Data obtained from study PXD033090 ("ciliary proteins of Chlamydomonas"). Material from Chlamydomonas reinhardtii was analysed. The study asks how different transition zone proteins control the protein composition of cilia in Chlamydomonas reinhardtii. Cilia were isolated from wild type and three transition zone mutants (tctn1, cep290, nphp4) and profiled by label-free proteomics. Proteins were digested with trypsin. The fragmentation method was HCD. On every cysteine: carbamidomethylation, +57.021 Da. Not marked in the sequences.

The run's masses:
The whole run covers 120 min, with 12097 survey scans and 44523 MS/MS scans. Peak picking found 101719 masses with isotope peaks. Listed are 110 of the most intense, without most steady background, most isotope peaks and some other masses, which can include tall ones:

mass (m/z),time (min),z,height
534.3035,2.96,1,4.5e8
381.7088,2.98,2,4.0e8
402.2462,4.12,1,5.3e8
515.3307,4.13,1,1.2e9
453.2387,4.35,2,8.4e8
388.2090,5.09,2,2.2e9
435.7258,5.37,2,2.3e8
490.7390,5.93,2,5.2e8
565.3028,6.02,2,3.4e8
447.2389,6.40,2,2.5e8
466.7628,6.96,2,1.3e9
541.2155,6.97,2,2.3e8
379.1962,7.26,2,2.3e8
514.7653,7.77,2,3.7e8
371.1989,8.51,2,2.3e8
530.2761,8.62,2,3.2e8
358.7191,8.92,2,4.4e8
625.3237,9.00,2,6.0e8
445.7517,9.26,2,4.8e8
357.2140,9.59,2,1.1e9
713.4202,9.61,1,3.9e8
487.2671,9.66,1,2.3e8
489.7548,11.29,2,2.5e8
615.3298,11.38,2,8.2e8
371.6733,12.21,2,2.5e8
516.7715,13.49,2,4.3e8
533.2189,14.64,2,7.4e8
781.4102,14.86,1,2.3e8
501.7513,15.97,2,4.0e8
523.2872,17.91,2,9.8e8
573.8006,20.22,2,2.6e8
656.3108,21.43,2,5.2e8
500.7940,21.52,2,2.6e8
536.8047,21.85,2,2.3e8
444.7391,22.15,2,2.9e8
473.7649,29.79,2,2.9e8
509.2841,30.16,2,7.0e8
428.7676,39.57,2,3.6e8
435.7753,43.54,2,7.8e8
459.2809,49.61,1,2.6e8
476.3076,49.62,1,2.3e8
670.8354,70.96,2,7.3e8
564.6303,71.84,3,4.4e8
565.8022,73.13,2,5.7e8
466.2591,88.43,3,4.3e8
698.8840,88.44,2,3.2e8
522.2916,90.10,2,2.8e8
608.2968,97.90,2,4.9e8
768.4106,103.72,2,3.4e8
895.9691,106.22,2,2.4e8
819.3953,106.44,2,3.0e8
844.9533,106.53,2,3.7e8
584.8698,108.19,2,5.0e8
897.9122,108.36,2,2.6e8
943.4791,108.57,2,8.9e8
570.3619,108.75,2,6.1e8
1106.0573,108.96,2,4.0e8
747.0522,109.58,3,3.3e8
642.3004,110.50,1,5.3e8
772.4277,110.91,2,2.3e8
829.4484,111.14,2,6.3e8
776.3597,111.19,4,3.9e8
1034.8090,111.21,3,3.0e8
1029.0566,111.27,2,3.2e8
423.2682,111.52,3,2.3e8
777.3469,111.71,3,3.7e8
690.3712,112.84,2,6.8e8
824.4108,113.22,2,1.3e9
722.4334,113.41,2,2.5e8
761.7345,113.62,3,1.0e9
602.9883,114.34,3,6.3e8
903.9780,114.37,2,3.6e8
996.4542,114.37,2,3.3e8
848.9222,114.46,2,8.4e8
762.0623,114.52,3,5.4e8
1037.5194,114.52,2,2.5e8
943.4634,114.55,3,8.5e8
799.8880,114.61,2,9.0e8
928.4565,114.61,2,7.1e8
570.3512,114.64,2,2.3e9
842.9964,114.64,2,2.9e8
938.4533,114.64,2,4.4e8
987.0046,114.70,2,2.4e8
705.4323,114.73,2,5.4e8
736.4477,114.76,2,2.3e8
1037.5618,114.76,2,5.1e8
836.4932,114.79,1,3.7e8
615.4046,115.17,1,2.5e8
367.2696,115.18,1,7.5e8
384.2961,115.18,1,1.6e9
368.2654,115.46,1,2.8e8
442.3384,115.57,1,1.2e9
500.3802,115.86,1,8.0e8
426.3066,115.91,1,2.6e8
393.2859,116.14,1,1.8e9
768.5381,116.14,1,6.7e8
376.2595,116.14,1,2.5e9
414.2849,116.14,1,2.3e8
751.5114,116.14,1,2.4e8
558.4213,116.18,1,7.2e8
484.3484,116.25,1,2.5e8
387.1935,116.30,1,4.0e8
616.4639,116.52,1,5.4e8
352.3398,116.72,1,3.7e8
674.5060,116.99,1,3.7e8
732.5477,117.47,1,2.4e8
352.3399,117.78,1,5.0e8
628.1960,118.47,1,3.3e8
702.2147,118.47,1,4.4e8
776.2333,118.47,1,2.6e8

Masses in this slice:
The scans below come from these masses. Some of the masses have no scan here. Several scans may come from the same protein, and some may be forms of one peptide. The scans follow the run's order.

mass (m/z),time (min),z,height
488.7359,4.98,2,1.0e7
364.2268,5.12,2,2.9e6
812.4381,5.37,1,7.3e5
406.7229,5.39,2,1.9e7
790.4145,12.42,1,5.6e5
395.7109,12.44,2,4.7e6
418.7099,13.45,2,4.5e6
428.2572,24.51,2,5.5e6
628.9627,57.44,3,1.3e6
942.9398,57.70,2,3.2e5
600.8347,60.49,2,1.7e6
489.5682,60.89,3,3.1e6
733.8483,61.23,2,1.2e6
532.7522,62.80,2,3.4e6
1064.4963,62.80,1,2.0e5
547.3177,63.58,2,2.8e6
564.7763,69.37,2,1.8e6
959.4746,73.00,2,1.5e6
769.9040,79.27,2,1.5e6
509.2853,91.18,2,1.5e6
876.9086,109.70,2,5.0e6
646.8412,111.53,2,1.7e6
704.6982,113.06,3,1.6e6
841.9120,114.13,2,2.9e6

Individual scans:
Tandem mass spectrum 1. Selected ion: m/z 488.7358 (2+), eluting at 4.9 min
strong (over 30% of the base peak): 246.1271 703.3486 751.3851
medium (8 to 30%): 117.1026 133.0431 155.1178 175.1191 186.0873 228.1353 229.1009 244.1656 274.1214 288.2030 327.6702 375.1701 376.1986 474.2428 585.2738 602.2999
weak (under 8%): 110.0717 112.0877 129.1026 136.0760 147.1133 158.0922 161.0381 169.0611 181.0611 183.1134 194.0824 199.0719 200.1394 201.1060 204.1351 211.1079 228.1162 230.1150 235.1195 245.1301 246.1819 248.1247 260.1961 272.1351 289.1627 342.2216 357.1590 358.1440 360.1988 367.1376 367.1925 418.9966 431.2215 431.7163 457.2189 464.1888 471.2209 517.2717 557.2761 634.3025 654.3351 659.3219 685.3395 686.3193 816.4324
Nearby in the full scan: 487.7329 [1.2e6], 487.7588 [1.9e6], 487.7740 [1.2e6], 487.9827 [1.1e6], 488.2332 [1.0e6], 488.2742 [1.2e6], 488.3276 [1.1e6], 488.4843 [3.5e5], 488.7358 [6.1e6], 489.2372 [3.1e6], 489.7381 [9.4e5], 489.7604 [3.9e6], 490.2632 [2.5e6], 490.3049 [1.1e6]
Suggested sequence: CLTQNANR
Estimated confidence: 0.99
Lower-ranked matches: -
Protein: non-specific serine/threonine protein kinase (CHLRE_05g232750v5, Q6UPR2)
Fragment annotation: 175.1191 y1, 289.1627 y2, 360.1988 y3, 474.2428 y4, 602.2999 y5, 703.3486 y6, 816.4324 y7, 274.1214 b2, 375.1701 b3, 158.0922 y1-NH3, 272.1351 y2-NH3, 457.2189 y4-NH3, 585.2738 y5-NH3, 685.3395 y6-H2O, 686.3193 y6-NH3, 357.1590 b3-H2O, 133.0431 a1, 246.1271 a2, 186.0873 int(NA), 230.1150 int(TQ), 112.0877 immonium R-NH3

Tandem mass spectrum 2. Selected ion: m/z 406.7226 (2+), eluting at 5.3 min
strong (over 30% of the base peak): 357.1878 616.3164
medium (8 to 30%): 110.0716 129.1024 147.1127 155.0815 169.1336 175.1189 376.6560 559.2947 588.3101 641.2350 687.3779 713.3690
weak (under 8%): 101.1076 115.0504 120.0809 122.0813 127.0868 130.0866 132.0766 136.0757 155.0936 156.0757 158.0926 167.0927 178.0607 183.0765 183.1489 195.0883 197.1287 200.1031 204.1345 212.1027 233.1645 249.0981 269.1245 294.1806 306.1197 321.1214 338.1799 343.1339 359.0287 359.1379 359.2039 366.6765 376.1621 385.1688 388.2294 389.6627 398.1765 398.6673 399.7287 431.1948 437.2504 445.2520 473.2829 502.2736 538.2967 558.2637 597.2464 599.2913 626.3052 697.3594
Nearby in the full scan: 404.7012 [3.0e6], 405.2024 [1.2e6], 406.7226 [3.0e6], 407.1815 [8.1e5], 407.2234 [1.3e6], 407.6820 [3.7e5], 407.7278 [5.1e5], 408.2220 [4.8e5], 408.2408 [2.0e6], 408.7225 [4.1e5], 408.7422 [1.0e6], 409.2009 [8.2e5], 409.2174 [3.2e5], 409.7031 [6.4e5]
Suggested sequence: VPGGGGGGVR
Estimated confidence: 0.99
Lower-ranked matches: -
Protein: TmcB/TmcC TPR repeats domain-containing protein (CHLRE_01g003950v5, A0A2K3E4X2)
Fragment annotation: 175.1189 y1, 388.2294 y4, 445.2520 y5, 502.2736 y6, 559.2947 y7, 616.3164 y8, 713.3690 y9, 357.1878 y9²⁺, 197.1287 b2, 158.0926 y1-NH3, 599.2913 y8-NH3, 169.1336 a2, 115.0504 int(GG), 127.0868 int(PG-CO), 155.0815 int(PG), 212.1027 int(PGG), 269.1245 int(PGGG)

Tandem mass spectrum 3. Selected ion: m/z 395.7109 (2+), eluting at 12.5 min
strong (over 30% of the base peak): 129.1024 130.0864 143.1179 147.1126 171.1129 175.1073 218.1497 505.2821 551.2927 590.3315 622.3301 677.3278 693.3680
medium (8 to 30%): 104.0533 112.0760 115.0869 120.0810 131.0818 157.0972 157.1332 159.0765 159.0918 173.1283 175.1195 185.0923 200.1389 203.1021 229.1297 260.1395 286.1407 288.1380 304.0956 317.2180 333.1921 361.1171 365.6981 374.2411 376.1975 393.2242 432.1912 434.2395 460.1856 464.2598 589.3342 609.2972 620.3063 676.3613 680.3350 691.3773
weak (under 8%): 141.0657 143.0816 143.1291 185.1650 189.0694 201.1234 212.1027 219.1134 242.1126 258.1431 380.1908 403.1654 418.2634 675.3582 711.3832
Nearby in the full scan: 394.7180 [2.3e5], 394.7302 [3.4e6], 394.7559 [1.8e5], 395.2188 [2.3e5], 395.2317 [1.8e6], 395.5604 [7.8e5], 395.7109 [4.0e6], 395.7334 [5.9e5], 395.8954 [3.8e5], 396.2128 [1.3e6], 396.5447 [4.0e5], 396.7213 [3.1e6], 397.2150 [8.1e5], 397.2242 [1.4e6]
Suggested sequence: LGDMGVAK
Estimated confidence: 0.99
Lower-ranked matches: -
Protein: non-specific serine/threonine protein kinase (CHLRE_05g232750v5, Q6UPR2)
Fragment annotation: 147.1126 y1, 218.1497 y2, 317.2180 y3, 374.2411 y4, 505.2821 y5, 620.3063 y6, 677.3278 y7, 171.1129 b2, 286.1407 b3, 129.1024 y1-H2O, 130.0864 y1-NH3, 200.1389 y2-H2O, 201.1234 y2-NH3, 143.1179 a2, 258.1431 a3, 288.1380 int(MGV), 304.0956 int(GDM), 361.1171 int(GDMG), 403.1654 int(DMGV), 104.0533 immonium M

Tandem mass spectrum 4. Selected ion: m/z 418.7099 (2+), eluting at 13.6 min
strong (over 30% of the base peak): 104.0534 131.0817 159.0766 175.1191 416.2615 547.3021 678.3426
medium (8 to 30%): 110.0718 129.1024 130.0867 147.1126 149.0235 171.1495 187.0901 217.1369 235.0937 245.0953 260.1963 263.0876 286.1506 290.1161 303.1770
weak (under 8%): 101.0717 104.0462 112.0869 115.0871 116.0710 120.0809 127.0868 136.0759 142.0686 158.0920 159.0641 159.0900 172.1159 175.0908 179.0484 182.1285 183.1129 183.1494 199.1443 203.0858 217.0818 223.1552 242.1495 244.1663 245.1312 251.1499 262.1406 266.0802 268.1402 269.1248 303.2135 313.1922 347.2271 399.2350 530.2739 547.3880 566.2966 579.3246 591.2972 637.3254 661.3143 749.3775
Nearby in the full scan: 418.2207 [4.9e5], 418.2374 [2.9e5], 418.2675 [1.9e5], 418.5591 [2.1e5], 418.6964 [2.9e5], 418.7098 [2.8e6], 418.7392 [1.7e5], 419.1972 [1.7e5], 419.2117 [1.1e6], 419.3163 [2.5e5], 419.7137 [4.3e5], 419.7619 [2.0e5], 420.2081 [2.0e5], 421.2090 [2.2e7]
Suggested sequence: SAMMIQR
Estimated confidence: 0.99
Lower-ranked matches: -
Protein: non-specific serine/threonine protein kinase (CHLRE_05g232750v5, Q6UPR2)
Fragment annotation: 175.1191 y1, 303.1770 y2, 416.2615 y3, 547.3021 y4, 678.3426 y5, 749.3775 y6, 159.0766 b2, 290.1161 b3, 158.0920 y1-NH3, 286.1506 y2-NH3, 399.2350 y3-NH3, 530.2739 y4-NH3, 661.3143 y5-NH3, 131.0817 a2, 175.0908 int(AM-CO), 203.0858 int(AM), 217.1369 int(MI-CO), 235.0937 int(MM-CO), 242.1495 int(IQ), 245.1312 int(MI), 263.0876 int(MM), 101.0717 immonium Q, 104.0534 immonium M, 112.0869 immonium R-NH3

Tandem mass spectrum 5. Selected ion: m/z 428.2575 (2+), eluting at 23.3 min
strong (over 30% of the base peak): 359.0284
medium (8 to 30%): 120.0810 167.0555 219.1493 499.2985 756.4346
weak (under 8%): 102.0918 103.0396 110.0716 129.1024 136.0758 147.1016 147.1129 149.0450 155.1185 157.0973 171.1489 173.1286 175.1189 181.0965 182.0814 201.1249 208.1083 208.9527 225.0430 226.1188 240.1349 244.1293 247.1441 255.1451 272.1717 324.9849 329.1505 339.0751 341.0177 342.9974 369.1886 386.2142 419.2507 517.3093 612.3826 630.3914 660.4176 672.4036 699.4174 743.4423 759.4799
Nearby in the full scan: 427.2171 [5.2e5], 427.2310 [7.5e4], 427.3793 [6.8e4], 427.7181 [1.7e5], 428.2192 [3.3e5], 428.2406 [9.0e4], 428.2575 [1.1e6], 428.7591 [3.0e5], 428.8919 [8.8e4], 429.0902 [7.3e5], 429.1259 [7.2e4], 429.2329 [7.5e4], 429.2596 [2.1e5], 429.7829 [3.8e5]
Suggested sequence: VGSILNPR
Estimated confidence: 0.99
Lower-ranked matches: -
Protein: TmcB/TmcC TPR repeats domain-containing protein (CHLRE_01g003950v5, A0A2K3E4X2)
Fragment annotation: 175.1189 y1, 272.1717 y2, 386.2142 y3, 499.2985 y4, 612.3826 y5, 699.4174 y6, 756.4346 y7, 157.0973 b2, 244.1293 b3, 255.1451 y2-NH3, 369.1886 y3-NH3, 226.1188 b3-H2O, 129.1024 a2, 419.2507 prec-H2O²⁺

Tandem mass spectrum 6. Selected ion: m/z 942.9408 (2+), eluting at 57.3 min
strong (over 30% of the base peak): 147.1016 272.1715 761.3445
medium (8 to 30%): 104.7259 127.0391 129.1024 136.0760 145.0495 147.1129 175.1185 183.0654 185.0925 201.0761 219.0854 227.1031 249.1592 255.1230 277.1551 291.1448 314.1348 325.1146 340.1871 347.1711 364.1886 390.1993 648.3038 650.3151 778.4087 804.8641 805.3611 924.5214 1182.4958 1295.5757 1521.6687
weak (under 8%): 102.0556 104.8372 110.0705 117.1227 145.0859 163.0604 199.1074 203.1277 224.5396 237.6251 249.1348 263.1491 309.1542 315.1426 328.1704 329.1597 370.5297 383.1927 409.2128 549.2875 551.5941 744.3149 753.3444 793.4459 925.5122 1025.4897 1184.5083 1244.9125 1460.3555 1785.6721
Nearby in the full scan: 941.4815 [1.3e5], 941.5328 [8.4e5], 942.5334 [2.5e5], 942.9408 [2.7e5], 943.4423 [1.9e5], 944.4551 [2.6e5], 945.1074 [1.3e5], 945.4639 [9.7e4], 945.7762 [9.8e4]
Suggested sequence: YLSPELCEDKPYNEK
Estimated confidence: 0.99
Lower-ranked matches: -
Protein: non-specific serine/threonine protein kinase (CHLRE_05g232750v5, Q6UPR2)
Fragment annotation: 147.1129 y1, 390.1993 y3, 650.3151 y5, 778.4087 y6, 1182.4958 y9, 1295.5757 y10, 648.3038 y10²⁺, 1521.6687 y12, 761.3445 y12²⁺, 804.8641 y13²⁺, 277.1551 b2, 364.1886 b3, 805.3611 b13²⁺, 129.1024 y1-H2O, 249.1592 a2, 314.1348 int(SPE), 340.1871 int(PEL), 102.0556 immonium E, 136.0760 immonium Y

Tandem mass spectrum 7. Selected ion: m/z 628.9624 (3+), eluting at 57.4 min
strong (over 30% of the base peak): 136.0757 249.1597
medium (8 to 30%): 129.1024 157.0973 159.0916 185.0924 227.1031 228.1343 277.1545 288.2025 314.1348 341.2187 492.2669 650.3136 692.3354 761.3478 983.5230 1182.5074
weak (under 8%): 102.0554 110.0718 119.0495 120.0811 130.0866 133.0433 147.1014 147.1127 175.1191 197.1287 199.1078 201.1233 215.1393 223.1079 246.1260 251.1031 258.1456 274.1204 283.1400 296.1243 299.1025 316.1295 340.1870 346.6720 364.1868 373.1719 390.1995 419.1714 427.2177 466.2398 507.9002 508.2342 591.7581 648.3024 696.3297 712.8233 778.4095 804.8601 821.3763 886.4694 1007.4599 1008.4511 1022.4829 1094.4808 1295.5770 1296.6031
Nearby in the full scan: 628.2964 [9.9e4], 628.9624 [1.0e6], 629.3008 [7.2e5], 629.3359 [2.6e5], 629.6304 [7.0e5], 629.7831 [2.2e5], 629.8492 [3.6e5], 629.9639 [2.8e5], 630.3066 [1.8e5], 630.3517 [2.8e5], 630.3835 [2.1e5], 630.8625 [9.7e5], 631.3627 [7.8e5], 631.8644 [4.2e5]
The same neutral mass as scan 6, in a different charge state and at about the same time. Recurring here: that scan's y1, y3, y5, y6, y9, y10²⁺, y12²⁺ and y13²⁺.
Suggested sequence: YLSPELCEDKPYNEK
Estimated confidence: 0.99
Lower-ranked matches: -
Protein: non-specific serine/threonine protein kinase (CHLRE_05g232750v5, Q6UPR2)
Fragment annotation: 147.1127 y1, 390.1995 y3, 650.3136 y5, 778.4095 y6, 1022.4829 y8, 1182.5074 y9, 591.7581 y9²⁺, 648.3024 y10²⁺, 712.8233 y11²⁺, 761.3478 y12²⁺, 507.9002 y12³⁺, 804.8601 y13²⁺, 277.1545 b2, 364.1868 b3, 129.1024 y1-H2O, 130.0866 y1-NH3, 258.1456 y2-H2O, 373.1719 y3-NH3, 249.1597 a2, 157.0973 int(SP-CO), 185.0924 int(SP), 199.1078 int(PE-CO), 201.1233 int(LS), 227.1031 int(PE), 246.1260 int(LC-CO), 274.1204 int(LC), 296.1243 int(SPE-H2O), 314.1348 int(SPE), 340.1870 int(PEL), 427.2177 int(LSPE), 102.0554 immonium E, 133.0433 immonium C(cam), 136.0757 immonium Y, 508.2342 y12³⁺ M+1

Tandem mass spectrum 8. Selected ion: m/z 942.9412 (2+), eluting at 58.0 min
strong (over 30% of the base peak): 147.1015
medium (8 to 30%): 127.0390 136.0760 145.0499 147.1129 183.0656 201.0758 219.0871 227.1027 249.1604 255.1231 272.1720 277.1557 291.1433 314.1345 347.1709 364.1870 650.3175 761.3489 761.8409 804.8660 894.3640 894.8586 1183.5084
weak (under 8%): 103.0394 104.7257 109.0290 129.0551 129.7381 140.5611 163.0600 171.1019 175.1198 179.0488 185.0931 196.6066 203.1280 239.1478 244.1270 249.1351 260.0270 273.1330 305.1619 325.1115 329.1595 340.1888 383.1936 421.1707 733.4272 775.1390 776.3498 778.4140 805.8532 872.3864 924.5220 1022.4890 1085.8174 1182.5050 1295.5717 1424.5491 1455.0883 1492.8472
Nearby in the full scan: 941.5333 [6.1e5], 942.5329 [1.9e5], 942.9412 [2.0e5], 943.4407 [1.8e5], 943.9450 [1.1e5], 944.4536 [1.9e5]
Same precursor as scan 6. Shared peaks include scan 6's b2, b3, y1, y5, y6, y9, y12²⁺ and y13²⁺.
Suggested sequence: YLSPELCEDKPYNEK
Estimated confidence: 0.99
Lower-ranked matches: -
Protein: non-specific serine/threonine protein kinase (CHLRE_05g232750v5, Q6UPR2)
Fragment annotation: 147.1129 y1, 650.3175 y5, 778.4140 y6, 1022.4890 y8, 1182.5050 y9, 761.3489 y12²⁺, 804.8660 y13²⁺, 277.1557 b2, 364.1870 b3, 249.1604 a2, 314.1345 int(SPE), 340.1888 int(PEL), 136.0760 immonium Y

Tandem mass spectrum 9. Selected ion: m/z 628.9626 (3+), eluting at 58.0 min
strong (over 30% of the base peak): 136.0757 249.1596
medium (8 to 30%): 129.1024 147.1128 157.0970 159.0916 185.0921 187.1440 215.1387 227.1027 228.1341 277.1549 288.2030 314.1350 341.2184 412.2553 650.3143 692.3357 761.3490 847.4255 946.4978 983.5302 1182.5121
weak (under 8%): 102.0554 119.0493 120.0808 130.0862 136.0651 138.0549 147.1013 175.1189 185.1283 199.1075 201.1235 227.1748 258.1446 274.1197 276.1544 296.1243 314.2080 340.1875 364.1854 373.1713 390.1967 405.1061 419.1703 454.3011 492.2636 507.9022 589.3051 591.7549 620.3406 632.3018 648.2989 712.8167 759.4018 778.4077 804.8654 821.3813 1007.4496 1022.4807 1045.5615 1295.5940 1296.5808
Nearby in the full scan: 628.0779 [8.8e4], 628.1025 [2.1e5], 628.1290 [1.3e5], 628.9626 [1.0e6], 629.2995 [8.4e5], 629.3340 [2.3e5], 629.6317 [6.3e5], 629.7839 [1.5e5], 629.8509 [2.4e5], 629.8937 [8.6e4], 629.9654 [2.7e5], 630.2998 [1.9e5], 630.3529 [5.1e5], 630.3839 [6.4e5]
The same precursor as scan 7. Recurring here: scan 7's y8, y9, y9²⁺, y10²⁺, y11²⁺, y12²⁺, y12³⁺ and y13²⁺.
Suggested sequence: YLSPELCEDKPYNEK
Estimated confidence: 0.99
Lower-ranked matches: -
Protein: non-specific serine/threonine protein kinase (CHLRE_05g232750v5, Q6UPR2)
Fragment annotation: 147.1128 y1, 276.1544 y2, 390.1967 y3, 650.3143 y5, 778.4077 y6, 1022.4807 y8, 1182.5121 y9, 591.7549 y9²⁺, 1295.5940 y10, 648.2989 y10²⁺, 712.8167 y11²⁺, 761.3490 y12²⁺, 507.9022 y12³⁺, 804.8654 y13²⁺, 277.1549 b2, 364.1854 b3, 129.1024 y1-H2O, 130.0862 y1-NH3, 258.1446 y2-H2O, 373.1713 y3-NH3, 632.3018 y5-H2O, 249.1596 a2, 157.0970 int(SP-CO), 185.0921 int(SP), 199.1075 int(PE-CO), 201.1235 int(LS), 227.1027 int(PE), 274.1197 int(LC), 296.1243 int(SPE-H2O), 314.1350 int(SPE), 340.1875 int(PEL), 405.1061 int(CED), 102.0554 immonium E, 136.0757 immonium Y

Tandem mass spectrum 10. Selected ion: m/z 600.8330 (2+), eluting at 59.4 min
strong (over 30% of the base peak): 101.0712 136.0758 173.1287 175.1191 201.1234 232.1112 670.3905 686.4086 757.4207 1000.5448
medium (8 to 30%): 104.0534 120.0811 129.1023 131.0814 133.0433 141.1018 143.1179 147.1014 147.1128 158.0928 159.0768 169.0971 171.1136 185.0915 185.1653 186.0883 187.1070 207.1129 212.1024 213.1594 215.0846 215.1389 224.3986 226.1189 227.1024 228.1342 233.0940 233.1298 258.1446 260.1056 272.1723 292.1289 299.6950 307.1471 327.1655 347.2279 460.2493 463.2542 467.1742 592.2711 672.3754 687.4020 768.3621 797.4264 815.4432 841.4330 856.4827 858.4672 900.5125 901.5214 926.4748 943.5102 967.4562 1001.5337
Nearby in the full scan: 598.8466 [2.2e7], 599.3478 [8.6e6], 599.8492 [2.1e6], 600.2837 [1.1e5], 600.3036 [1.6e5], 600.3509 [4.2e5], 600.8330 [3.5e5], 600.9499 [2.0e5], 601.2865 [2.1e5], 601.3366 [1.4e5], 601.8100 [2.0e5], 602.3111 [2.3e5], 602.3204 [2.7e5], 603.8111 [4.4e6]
Suggested sequence: SLGSVSPLPSTR
Estimated confidence: 0.99
Lower-ranked matches: -
Protein: TmcB/TmcC TPR repeats domain-containing protein (CHLRE_01g003950v5, A0A2K3E4X2)
Fragment annotation: 175.1191 y1, 460.2493 y4, 670.3905 y6, 757.4207 y7, 856.4827 y8, 943.5102 y9, 1000.5448 y10, 201.1234 b2, 258.1446 b3, 158.0928 y1-NH3, 463.2542 y9-H2O²⁺, 327.1655 b4-H2O, 173.1287 a2

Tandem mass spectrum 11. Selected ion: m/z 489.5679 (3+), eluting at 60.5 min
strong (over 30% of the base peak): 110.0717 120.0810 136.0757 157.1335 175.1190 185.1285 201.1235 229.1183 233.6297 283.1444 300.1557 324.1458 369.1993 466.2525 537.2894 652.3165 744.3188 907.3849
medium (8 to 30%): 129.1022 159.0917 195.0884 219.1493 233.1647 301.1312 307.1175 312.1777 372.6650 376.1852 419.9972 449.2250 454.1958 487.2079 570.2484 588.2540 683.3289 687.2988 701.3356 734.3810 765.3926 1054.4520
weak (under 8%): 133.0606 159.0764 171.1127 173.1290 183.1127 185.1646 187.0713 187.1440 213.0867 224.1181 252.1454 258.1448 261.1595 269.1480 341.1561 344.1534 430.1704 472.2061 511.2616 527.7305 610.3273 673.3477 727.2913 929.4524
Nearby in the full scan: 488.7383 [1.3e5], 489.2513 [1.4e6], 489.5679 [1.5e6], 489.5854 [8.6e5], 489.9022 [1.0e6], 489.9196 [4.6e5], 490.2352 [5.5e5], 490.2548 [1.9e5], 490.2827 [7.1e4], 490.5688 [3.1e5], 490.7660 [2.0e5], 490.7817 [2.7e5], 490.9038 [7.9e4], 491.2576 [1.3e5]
Suggested sequence: LADLFYGGGTCHR
Estimated confidence: 0.99
Lower-ranked matches: -
Protein: TmcB/TmcC TPR repeats domain-containing protein (CHLRE_01g003950v5, A0A2K3E4X2)
Fragment annotation: 175.1190 y1, 312.1777 y2, 472.2061 y3, 687.2988 y6, 344.1534 y6²⁺, 744.3188 y7, 372.6650 y7²⁺, 907.3849 y8, 454.1958 y8²⁺, 1054.4520 y9, 527.7305 y9²⁺, 185.1285 b2, 300.1557 b3, 727.2913 y7-NH3, 157.1335 a2, 159.0764 int(GT), 187.0713 int(AD), 201.1235 int(DL-CO), 229.1183 int(DL), 233.1647 int(LF-CO), 261.1595 int(LF), 376.1852 int(DLF), 110.0717 immonium H, 120.0810 immonium F, 136.0757 immonium Y
Further peaks fit a co-eluting peptide: WHYTIIDAPGHR/3 at m/z 489.25, with 324.1458 b2, 369.1993 y3, 466.2525 y4, 487.2079 b3, 537.2894 y5, 588.2540 b4, 652.3165 y6, 701.3356 b5, 929.4524 b7

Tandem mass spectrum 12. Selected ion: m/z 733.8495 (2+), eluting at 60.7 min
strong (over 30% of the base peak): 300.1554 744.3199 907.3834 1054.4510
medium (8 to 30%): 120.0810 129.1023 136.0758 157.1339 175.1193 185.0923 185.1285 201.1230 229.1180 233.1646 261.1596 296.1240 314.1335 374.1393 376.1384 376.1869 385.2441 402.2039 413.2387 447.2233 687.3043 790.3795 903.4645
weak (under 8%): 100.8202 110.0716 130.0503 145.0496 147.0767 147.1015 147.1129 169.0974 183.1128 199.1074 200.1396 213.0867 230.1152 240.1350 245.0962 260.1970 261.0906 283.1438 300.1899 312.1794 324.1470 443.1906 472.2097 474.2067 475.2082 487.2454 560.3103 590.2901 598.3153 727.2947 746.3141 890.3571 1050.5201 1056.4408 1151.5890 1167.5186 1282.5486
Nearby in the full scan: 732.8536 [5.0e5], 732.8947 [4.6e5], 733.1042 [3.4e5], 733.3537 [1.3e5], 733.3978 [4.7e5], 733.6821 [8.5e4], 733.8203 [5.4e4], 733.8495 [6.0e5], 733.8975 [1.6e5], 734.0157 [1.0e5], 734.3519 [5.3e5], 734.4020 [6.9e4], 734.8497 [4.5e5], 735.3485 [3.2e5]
Same neutral mass as scan 11, in a different charge state and at about the same time. Recurring here: scan 11's b3, y1, y2, y3, y6, y7, y8 and y9.
Suggested sequence: LADLFYGGGTCHR
Estimated confidence: 0.99
Lower-ranked matches: -
Protein: TmcB/TmcC TPR repeats domain-containing protein (CHLRE_01g003950v5, A0A2K3E4X2)
Fragment annotation: 175.1193 y1, 312.1794 y2, 472.2097 y3, 687.3043 y6, 744.3199 y7, 907.3834 y8, 1054.4510 y9, 1282.5486 y11, 185.1285 b2, 300.1554 b3, 413.2387 b4, 560.3103 b5, 727.2947 y7-NH3, 890.3571 y8-NH3, 157.1339 a2, 385.2441 a4, 201.1230 int(DL-CO), 229.1180 int(DL), 233.1646 int(LF-CO), 261.1596 int(LF), 376.1869 int(DLF), 447.2233 int(ADLF), 110.0716 immonium H, 120.0810 immonium F, 136.0758 immonium Y

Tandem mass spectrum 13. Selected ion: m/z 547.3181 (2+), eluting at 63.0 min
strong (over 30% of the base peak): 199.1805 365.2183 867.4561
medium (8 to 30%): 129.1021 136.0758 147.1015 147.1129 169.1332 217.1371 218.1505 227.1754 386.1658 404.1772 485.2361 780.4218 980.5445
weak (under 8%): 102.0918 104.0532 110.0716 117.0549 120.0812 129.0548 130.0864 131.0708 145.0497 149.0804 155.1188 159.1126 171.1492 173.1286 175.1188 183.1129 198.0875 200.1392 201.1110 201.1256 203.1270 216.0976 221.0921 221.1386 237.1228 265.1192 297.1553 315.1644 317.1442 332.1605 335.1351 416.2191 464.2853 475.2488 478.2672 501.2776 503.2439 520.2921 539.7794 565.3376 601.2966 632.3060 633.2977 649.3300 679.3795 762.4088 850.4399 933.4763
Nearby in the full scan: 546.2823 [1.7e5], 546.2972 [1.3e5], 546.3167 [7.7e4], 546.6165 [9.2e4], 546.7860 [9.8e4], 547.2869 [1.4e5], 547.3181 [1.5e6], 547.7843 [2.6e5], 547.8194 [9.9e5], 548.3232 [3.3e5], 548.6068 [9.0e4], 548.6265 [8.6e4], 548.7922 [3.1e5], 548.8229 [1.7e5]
Suggested sequence: ILSTNTVFAK
Estimated confidence: 0.99
Lower-ranked matches: -
Protein: non-specific serine/threonine protein kinase (CHLRE_05g232750v5, Q6UPR2)
Fragment annotation: 147.1129 y1, 218.1505 y2, 365.2183 y3, 464.2853 y4, 565.3376 y5, 679.3795 y6, 780.4218 y7, 867.4561 y8, 980.5445 y9, 227.1754 b2, 129.1021 y1-H2O, 130.0864 y1-NH3, 200.1392 y2-H2O, 201.1256 y2-NH3, 762.4088 y7-H2O, 850.4399 y8-NH3, 199.1805 a2, 198.0875 int(TN-H2O), 216.0976 int(TN), 297.1553 int(NTV-H2O), 315.1644 int(NTV), 317.1442 int(TNT), 404.1772 int(STNT), 120.0812 immonium F

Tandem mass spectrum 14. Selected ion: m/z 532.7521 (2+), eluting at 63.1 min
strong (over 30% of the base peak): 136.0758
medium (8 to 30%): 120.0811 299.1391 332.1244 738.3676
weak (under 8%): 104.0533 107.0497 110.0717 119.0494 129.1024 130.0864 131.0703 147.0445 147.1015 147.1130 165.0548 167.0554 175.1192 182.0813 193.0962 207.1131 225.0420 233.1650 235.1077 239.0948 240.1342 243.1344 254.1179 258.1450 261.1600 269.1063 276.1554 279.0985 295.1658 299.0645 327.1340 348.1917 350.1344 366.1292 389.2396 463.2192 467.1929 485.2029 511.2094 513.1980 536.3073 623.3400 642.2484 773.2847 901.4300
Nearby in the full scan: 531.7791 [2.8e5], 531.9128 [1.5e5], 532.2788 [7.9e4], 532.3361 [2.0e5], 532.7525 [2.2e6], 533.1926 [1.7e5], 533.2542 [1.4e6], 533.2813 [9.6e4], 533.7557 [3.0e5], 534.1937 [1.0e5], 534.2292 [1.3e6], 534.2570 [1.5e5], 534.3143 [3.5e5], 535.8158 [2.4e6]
Suggested sequence: YYDSFLEK
Estimated confidence: 0.99
Lower-ranked matches: -
Protein: non-specific serine/threonine protein kinase (CHLRE_05g232750v5, Q6UPR2)
Fragment annotation: 147.1130 y1, 276.1554 y2, 389.2396 y3, 536.3073 y4, 623.3400 y5, 738.3676 y6, 901.4300 y7, 327.1340 b2, 129.1024 y1-H2O, 130.0864 y1-NH3, 258.1450 y2-H2O, 299.1391 a2, 207.1131 int(SF-CO), 233.1650 int(FL-CO), 235.1077 int(SF), 243.1344 int(LE), 261.1600 int(FL), 279.0985 int(YD), 332.1244 int(DSF-H2O), 348.1917 int(SFL), 350.1344 int(DSF), 366.1292 int(YDS), 463.2192 int(DSFL), 513.1980 int(YDSF), 120.0811 immonium F, 136.0758 immonium Y

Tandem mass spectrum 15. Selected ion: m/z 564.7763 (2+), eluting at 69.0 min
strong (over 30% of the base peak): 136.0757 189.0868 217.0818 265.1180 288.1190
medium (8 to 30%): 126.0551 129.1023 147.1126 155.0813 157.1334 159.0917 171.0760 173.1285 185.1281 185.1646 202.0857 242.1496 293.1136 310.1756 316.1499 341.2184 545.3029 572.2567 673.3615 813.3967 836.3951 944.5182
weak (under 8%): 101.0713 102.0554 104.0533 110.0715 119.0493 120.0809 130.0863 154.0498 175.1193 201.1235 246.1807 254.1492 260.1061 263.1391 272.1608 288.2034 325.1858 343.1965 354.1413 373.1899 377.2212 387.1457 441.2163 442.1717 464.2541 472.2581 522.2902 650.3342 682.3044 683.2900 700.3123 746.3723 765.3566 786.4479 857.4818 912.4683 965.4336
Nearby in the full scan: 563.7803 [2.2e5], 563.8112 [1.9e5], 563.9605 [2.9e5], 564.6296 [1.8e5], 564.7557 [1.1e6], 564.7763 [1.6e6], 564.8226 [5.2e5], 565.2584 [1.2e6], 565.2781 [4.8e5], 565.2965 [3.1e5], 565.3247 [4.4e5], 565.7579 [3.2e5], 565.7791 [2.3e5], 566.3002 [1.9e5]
Suggested sequence: SEVIQMMYK
Estimated confidence: 0.99
Lower-ranked matches: -
Protein: non-specific serine/threonine protein kinase (CHLRE_05g232750v5, Q6UPR2)
Fragment annotation: 147.1126 y1, 310.1756 y2, 441.2163 y3, 572.2567 y4, 700.3123 y5, 813.3967 y6, 912.4683 y7, 217.0818 b2, 316.1499 b3, 129.1023 y1-H2O, 130.0863 y1-NH3, 683.2900 y5-NH3, 189.0868 a2, 242.1496 int(IQ), 260.1061 int(QM), 341.2184 int(VIQ), 373.1899 int(IQM), 472.2581 int(VIQM), 101.0713 immonium Q, 102.0554 immonium E, 104.0533 immonium M, 136.0757 immonium Y
Further peaks fit a co-eluting peptide: ALSAIQGLAER/2 at m/z 564.82, with 175.1193 y1, 185.1281 b2, 272.1608 b3, 343.1965 b4, 545.3029 y5, 673.3615 y6, 786.4479 y7, 857.4818 y8, 944.5182 y9

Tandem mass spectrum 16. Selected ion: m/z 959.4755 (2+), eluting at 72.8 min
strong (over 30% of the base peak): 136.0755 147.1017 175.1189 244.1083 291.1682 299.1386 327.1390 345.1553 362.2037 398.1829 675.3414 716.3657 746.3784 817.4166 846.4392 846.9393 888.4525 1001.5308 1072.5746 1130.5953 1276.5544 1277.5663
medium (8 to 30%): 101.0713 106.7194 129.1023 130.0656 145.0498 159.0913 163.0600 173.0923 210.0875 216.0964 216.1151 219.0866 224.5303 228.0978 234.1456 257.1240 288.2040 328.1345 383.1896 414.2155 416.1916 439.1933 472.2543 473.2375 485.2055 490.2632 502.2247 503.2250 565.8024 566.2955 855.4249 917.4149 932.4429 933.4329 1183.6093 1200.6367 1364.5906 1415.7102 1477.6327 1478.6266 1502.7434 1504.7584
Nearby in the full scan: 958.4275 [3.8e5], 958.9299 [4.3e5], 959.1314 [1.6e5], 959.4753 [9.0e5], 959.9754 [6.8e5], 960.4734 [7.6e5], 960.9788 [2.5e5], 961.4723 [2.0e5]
Suggested sequence: GWTASSQQALAAAGQQAGSK
Estimated confidence: 0.99
Lower-ranked matches: -
Protein: TmcB/TmcC TPR repeats domain-containing protein (CHLRE_01g003950v5, A0A2K3E4X2)
Fragment annotation: 234.1456 y2, 291.1682 y3, 362.2037 y4, 490.2632 y5, 675.3414 y7, 746.3784 y8, 817.4166 y9, 888.4525 y10, 1001.5308 y11, 1072.5746 y12, 1200.6367 y13, 1415.7102 y15, 1502.7434 y16, 244.1083 b2, 345.1553 b3, 416.1916 b4, 503.2250 b5, 917.4149 b9, 129.1023 y1-H2O, 472.2543 y5-H2O, 473.2375 y5-NH3, 1183.6093 y13-NH3, 398.1829 b4-H2O, 216.1151 a2, 173.0923 int(TA), 216.0964 int(SQ), 257.1240 int(QQ), 101.0713 immonium Q, 159.0913 immonium W

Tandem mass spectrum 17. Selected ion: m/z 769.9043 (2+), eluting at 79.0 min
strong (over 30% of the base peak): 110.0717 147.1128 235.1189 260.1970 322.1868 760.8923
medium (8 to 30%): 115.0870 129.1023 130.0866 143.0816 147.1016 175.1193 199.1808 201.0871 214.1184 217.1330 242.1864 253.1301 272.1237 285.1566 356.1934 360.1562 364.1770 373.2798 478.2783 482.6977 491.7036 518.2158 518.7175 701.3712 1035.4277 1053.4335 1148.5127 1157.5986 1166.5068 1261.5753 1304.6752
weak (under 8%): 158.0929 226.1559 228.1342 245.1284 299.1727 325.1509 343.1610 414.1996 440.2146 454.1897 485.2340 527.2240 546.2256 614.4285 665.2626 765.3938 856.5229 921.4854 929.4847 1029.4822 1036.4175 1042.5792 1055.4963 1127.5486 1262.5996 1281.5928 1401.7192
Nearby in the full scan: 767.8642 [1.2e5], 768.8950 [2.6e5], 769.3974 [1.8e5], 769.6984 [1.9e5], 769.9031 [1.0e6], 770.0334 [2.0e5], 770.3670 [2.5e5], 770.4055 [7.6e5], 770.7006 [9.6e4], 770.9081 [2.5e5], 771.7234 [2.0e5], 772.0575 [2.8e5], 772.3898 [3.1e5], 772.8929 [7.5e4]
Suggested sequence: HPFDADNQGALILK
Estimated confidence: 0.99
Lower-ranked matches: -
Protein: non-specific serine/threonine protein kinase (CHLRE_05g232750v5, Q6UPR2)
Fragment annotation: 147.1128 y1, 260.1970 y2, 373.2798 y3, 614.4285 y6, 856.5229 y8, 1042.5792 y10, 1157.5986 y11, 1304.6752 y12, 1401.7192 y13, 701.3712 y13²⁺, 235.1189 b2, 491.7036 b9²⁺, 1053.4335 b10, 527.2240 b10²⁺, 1166.5068 b11, 129.1023 y1-H2O, 130.0866 y1-NH3, 242.1864 y2-H2O, 364.1770 b3-H2O, 665.2626 b6-H2O, 454.1897 b8-H2O²⁺, 482.6977 b9-H2O²⁺, 1035.4277 b10-H2O, 1036.4175 b10-NH3, 518.2158 b10-H2O²⁺, 518.7175 b10-NH3²⁺, 1148.5127 b11-H2O, 1261.5753 b12-H2O, 1262.5996 b12-NH3, 760.8923 prec-H2O²⁺, 217.1330 int(PF-CO), 245.1284 int(PF), 360.1562 int(PFD), 110.0717 immonium H

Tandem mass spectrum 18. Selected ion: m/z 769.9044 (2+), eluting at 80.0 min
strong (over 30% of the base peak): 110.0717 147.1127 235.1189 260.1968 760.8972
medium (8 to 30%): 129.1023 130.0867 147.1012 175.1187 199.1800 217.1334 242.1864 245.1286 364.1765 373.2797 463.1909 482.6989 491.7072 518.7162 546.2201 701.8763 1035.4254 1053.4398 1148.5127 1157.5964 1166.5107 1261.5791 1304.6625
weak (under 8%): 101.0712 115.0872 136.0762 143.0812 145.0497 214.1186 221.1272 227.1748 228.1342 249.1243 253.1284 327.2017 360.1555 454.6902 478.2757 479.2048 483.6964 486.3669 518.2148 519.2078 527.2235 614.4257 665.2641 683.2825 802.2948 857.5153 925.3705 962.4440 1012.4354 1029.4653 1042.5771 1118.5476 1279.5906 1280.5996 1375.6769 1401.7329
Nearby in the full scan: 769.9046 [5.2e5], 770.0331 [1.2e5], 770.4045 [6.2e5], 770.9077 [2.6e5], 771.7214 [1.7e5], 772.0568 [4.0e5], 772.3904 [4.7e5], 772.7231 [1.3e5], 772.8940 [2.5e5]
Same precursor as scan 17. The peaks in common include that scan's y1, y2, y3, y6, y10, y11, y12 and y13.
Suggested sequence: HPFDADNQGALILK
Estimated confidence: 0.99
Lower-ranked matches: -
Protein: non-specific serine/threonine protein kinase (CHLRE_05g232750v5, Q6UPR2)
Fragment annotation: 147.1127 y1, 260.1968 y2, 373.2797 y3, 486.3669 y4, 614.4257 y6, 1042.5771 y10, 1157.5964 y11, 1304.6625 y12, 1401.7329 y13, 235.1189 b2, 683.2825 b6, 925.3705 b8, 463.1909 b8²⁺, 491.7072 b9²⁺, 1053.4398 b10, 527.2235 b10²⁺, 1166.5107 b11, 1279.5906 b12, 129.1023 y1-H2O, 130.0867 y1-NH3, 242.1864 y2-H2O, 364.1765 b3-H2O, 479.2048 b4-H2O, 665.2641 b6-H2O, 482.6989 b9-H2O²⁺, 1035.4254 b10-H2O, 518.2148 b10-H2O²⁺, 518.7162 b10-NH3²⁺, 1148.5127 b11-H2O, 1261.5791 b12-H2O, 1375.6769 b13-NH3, 760.8972 prec-H2O²⁺, 199.1800 int(LI-CO), 217.1334 int(PF-CO), 227.1748 int(LI), 245.1286 int(PF), 360.1555 int(PFD), 546.2201 int(PFDAD), 101.0712 immonium Q, 110.0717 immonium H, 1280.5996 b12 M+1

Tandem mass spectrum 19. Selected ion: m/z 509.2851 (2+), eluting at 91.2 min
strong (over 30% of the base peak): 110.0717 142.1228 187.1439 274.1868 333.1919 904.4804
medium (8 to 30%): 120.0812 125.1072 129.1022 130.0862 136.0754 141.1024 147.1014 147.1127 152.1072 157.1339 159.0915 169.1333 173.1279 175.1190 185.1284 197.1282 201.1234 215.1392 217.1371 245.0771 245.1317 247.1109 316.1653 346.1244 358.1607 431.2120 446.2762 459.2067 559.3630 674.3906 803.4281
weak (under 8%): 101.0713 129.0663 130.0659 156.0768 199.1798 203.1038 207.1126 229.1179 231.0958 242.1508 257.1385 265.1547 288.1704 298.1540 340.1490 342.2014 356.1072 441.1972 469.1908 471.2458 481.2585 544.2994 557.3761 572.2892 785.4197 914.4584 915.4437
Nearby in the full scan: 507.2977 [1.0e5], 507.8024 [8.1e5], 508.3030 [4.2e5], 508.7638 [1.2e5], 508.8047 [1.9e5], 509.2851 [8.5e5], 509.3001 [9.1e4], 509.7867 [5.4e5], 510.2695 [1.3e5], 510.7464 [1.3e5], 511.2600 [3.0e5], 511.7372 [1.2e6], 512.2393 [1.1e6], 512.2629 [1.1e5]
Suggested sequence: LTEDLIWK
Estimated confidence: 0.99
Lower-ranked matches: -
Protein: non-specific serine/threonine protein kinase (CHLRE_05g232750v5, Q6UPR2)
Fragment annotation: 147.1127 y1, 333.1919 y2, 446.2762 y3, 559.3630 y4, 674.3906 y5, 803.4281 y6, 904.4804 y7, 215.1392 b2, 459.2067 b4, 572.2892 b5, 129.1022 y1-H2O, 130.0862 y1-NH3, 316.1653 y2-NH3, 785.4197 y6-H2O, 197.1282 b2-H2O, 441.1972 b4-H2O, 187.1439 a2, 431.2120 a4, 544.2994 a5, 201.1234 int(DL-CO), 203.1038 int(TE-CO), 229.1179 int(DL), 231.0958 int(TE), 245.0771 int(ED), 340.1490 int(EDL-H2O), 342.2014 int(DLI), 346.1244 int(TED), 358.1607 int(EDL), 471.2458 int(EDLI), 159.0915 immonium W

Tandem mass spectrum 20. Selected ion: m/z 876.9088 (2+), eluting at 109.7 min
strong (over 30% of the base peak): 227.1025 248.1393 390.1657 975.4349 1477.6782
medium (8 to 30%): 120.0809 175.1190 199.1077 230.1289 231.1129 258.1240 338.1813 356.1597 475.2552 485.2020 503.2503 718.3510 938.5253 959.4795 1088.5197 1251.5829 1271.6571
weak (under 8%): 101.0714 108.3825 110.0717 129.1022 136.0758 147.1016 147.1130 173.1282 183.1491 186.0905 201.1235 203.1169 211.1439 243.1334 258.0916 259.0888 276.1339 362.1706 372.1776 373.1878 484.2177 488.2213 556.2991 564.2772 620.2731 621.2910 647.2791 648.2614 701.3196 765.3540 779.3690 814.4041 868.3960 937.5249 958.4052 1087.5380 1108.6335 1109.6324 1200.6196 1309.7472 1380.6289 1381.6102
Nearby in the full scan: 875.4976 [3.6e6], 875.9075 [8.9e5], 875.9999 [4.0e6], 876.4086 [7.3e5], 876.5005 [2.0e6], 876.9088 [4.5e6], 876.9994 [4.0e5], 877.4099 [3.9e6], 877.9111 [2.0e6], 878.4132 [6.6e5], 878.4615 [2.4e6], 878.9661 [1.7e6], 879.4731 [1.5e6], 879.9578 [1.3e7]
Suggested sequence: QFPEYLPCPGPEYR
Estimated confidence: 0.99
Lower-ranked matches: -
Protein: TmcB/TmcC TPR repeats domain-containing protein (CHLRE_01g003950v5, A0A2K3E4X2)
Fragment annotation: 175.1190 y1, 338.1813 y2, 564.2772 y4, 718.3510 y6, 975.4349 y8, 488.2213 y8²⁺, 1088.5197 y9, 1251.5829 y10, 1380.6289 y11, 1477.6782 y12, 276.1339 b2, 373.1878 b3, 701.3196 y6-NH3, 958.4052 y8-NH3, 258.1240 b2-H2O, 356.1597 b3-NH3, 484.2177 b4-H2O, 485.2020 b4-NH3, 647.2791 b5-H2O, 648.2614 b5-NH3, 101.0714 a1, 248.1393 a2, 868.3960 prec-NH3²⁺, 183.1491 int(LP-CO), 199.1077 int(PE-CO), 211.1439 int(LP), 227.1025 int(PE), 258.0916 int(PC), 390.1657 int(PEY), 503.2503 int(PEYL), 120.0809 immonium F, 136.0758 immonium Y

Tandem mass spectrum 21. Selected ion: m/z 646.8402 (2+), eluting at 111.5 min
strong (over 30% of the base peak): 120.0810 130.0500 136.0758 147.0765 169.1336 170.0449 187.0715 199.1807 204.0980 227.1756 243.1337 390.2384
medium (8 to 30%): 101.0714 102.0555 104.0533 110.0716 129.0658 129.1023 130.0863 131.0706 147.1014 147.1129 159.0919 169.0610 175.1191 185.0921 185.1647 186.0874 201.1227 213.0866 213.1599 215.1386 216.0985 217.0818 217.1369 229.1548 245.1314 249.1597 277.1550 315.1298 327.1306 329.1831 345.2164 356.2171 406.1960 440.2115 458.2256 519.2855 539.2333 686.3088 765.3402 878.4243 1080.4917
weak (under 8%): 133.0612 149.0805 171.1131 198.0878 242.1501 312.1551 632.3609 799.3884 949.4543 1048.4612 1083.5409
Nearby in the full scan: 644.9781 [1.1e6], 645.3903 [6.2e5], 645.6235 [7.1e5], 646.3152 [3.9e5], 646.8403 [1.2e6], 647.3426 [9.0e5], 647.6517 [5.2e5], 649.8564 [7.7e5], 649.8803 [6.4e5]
Suggested sequence: LLYLESQLEGQ
Estimated confidence: 0.99
Lower-ranked matches: -
Protein: non-specific serine/threonine protein kinase (CHLRE_05g232750v5, Q6UPR2)
Fragment annotation: 147.0765 y1, 204.0980 y2, 227.1756 b2, 390.2384 b3, 632.3609 b5, 129.0658 y1-H2O, 130.0500 y1-NH3, 186.0874 y2-H2O, 187.0715 y2-NH3, 315.1298 y3-H2O, 199.1807 a2, 198.0878 int(SQ-H2O), 215.1386 int(LE-CO), 216.0985 int(SQ), 217.0818 int(ES), 242.1501 int(QL), 243.1337 int(LE), 249.1597 int(LY-CO), 277.1550 int(LY), 329.1831 int(SQL), 406.1960 int(YLE), 458.2256 int(LESQ), 519.2855 int(LYLE), 101.0714 immonium Q, 102.0555 immonium E, 136.0758 immonium Y

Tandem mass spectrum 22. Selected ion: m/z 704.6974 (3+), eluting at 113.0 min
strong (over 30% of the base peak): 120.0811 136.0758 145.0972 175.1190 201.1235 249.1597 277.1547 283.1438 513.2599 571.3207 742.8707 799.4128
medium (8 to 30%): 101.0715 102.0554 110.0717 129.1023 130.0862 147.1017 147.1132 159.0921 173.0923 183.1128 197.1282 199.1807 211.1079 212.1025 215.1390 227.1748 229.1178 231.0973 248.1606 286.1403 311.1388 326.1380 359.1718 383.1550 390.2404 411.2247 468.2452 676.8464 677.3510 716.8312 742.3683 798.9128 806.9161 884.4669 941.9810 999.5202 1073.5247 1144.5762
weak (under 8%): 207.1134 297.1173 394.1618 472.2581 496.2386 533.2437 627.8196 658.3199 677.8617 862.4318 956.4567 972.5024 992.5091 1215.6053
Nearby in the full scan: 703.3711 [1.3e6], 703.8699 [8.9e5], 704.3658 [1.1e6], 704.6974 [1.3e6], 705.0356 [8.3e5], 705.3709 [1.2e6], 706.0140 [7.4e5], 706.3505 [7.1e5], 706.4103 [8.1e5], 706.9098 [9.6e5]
Suggested sequence: LYIITEYAANGNLHDYIK via the M+1 peak
Estimated confidence: 0.80
Lower-ranked matches: -
Protein: non-specific serine/threonine protein kinase (CHLRE_05g232750v5, Q6UPR2), if the peptide is right
Fragment annotation: 147.1132 y1, 1073.5247 y9, 1144.5762 y10, 1215.6053 y11, 999.5202 y17²⁺, 277.1547 b2, 390.2404 b3, 129.1023 y1-H2O, 130.0862 y1-NH3, 658.3199 y5-NH3, 884.4669 y7-H2O, 249.1597 a2, 394.1618 int(TEY), 102.0554 immonium E, 110.0717 immonium H, 136.0758 immonium Y

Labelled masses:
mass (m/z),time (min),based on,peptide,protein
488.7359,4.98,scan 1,CLTQNANR,non-specific serine/threonine protein kinase (Q6UPR2)
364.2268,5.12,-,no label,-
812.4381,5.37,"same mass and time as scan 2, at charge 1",VPGGGGGGVR,TmcB/TmcC TPR repeats domain-containing protein (A0A2K3E4X2)
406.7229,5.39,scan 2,VPGGGGGGVR,TmcB/TmcC TPR repeats domain-containing protein (A0A2K3E4X2)
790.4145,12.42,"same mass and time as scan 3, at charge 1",LGDMGVAK,non-specific serine/threonine protein kinase (Q6UPR2)
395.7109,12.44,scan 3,LGDMGVAK,non-specific serine/threonine protein kinase (Q6UPR2)
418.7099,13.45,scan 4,SAMMIQR,non-specific serine/threonine protein kinase (Q6UPR2)
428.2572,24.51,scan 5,VGSILNPR,TmcB/TmcC TPR repeats domain-containing protein (A0A2K3E4X2)
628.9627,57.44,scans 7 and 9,YLSPELCEDKPYNEK,non-specific serine/threonine protein kinase (Q6UPR2)
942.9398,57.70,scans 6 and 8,YLSPELCEDKPYNEK,non-specific serine/threonine protein kinase (Q6UPR2)
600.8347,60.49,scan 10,SLGSVSPLPSTR,TmcB/TmcC TPR repeats domain-containing protein (A0A2K3E4X2)
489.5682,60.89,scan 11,LADLFYGGGTCHR,TmcB/TmcC TPR repeats domain-containing protein (A0A2K3E4X2)
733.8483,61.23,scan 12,LADLFYGGGTCHR,TmcB/TmcC TPR repeats domain-containing protein (A0A2K3E4X2)
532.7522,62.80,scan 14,YYDSFLEK,non-specific serine/threonine protein kinase (Q6UPR2)
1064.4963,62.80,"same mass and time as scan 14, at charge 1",YYDSFLEK,non-specific serine/threonine protein kinase (Q6UPR2)
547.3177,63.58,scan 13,ILSTNTVFAK,non-specific serine/threonine protein kinase (Q6UPR2)
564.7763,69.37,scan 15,SEVIQMMYK,non-specific serine/threonine protein kinase (Q6UPR2)
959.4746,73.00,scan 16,GWTASSQQALAAAGQQAGSK,TmcB/TmcC TPR repeats domain-containing protein (A0A2K3E4X2)
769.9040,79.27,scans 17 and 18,HPFDADNQGALILK,non-specific serine/threonine protein kinase (Q6UPR2)
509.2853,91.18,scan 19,LTEDLIWK,non-specific serine/threonine protein kinase (Q6UPR2)
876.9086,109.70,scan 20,QFPEYLPCPGPEYR,TmcB/TmcC TPR repeats domain-containing protein (A0A2K3E4X2)
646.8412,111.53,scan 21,LLYLESQLEGQ,non-specific serine/threonine protein kinase (Q6UPR2)
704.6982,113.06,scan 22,LYIITEYAANGNLHDYIK via the M+1 peak (uncertain),"non-specific serine/threonine protein kinase (Q6UPR2), if the peptide is right"
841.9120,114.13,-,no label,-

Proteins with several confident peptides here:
- Scans 1, 3, 4, 6, 7, 8, 9, 13, 14, 15, 17, 18, 19 and 21: 10 peptides of non-specific serine/threonine protein kinase (CHLRE_05g232750v5, Q6UPR2). These scans cover residues 71-78, 104-111, 148-165, 173-187, 205-218, 241-248, 455-461 and 506-525 of its 525 residues. Scan 22 may belong here too.
- Scans 2, 5, 10, 11, 12, 16 and 20: 6 peptides of TmcB/TmcC TPR repeats domain-containing protein (CHLRE_01g003950v5, A0A2K3E4X2). These scans cover residues 2049-2058, 2112-2151 and 2277-2303 of its 2513 residues.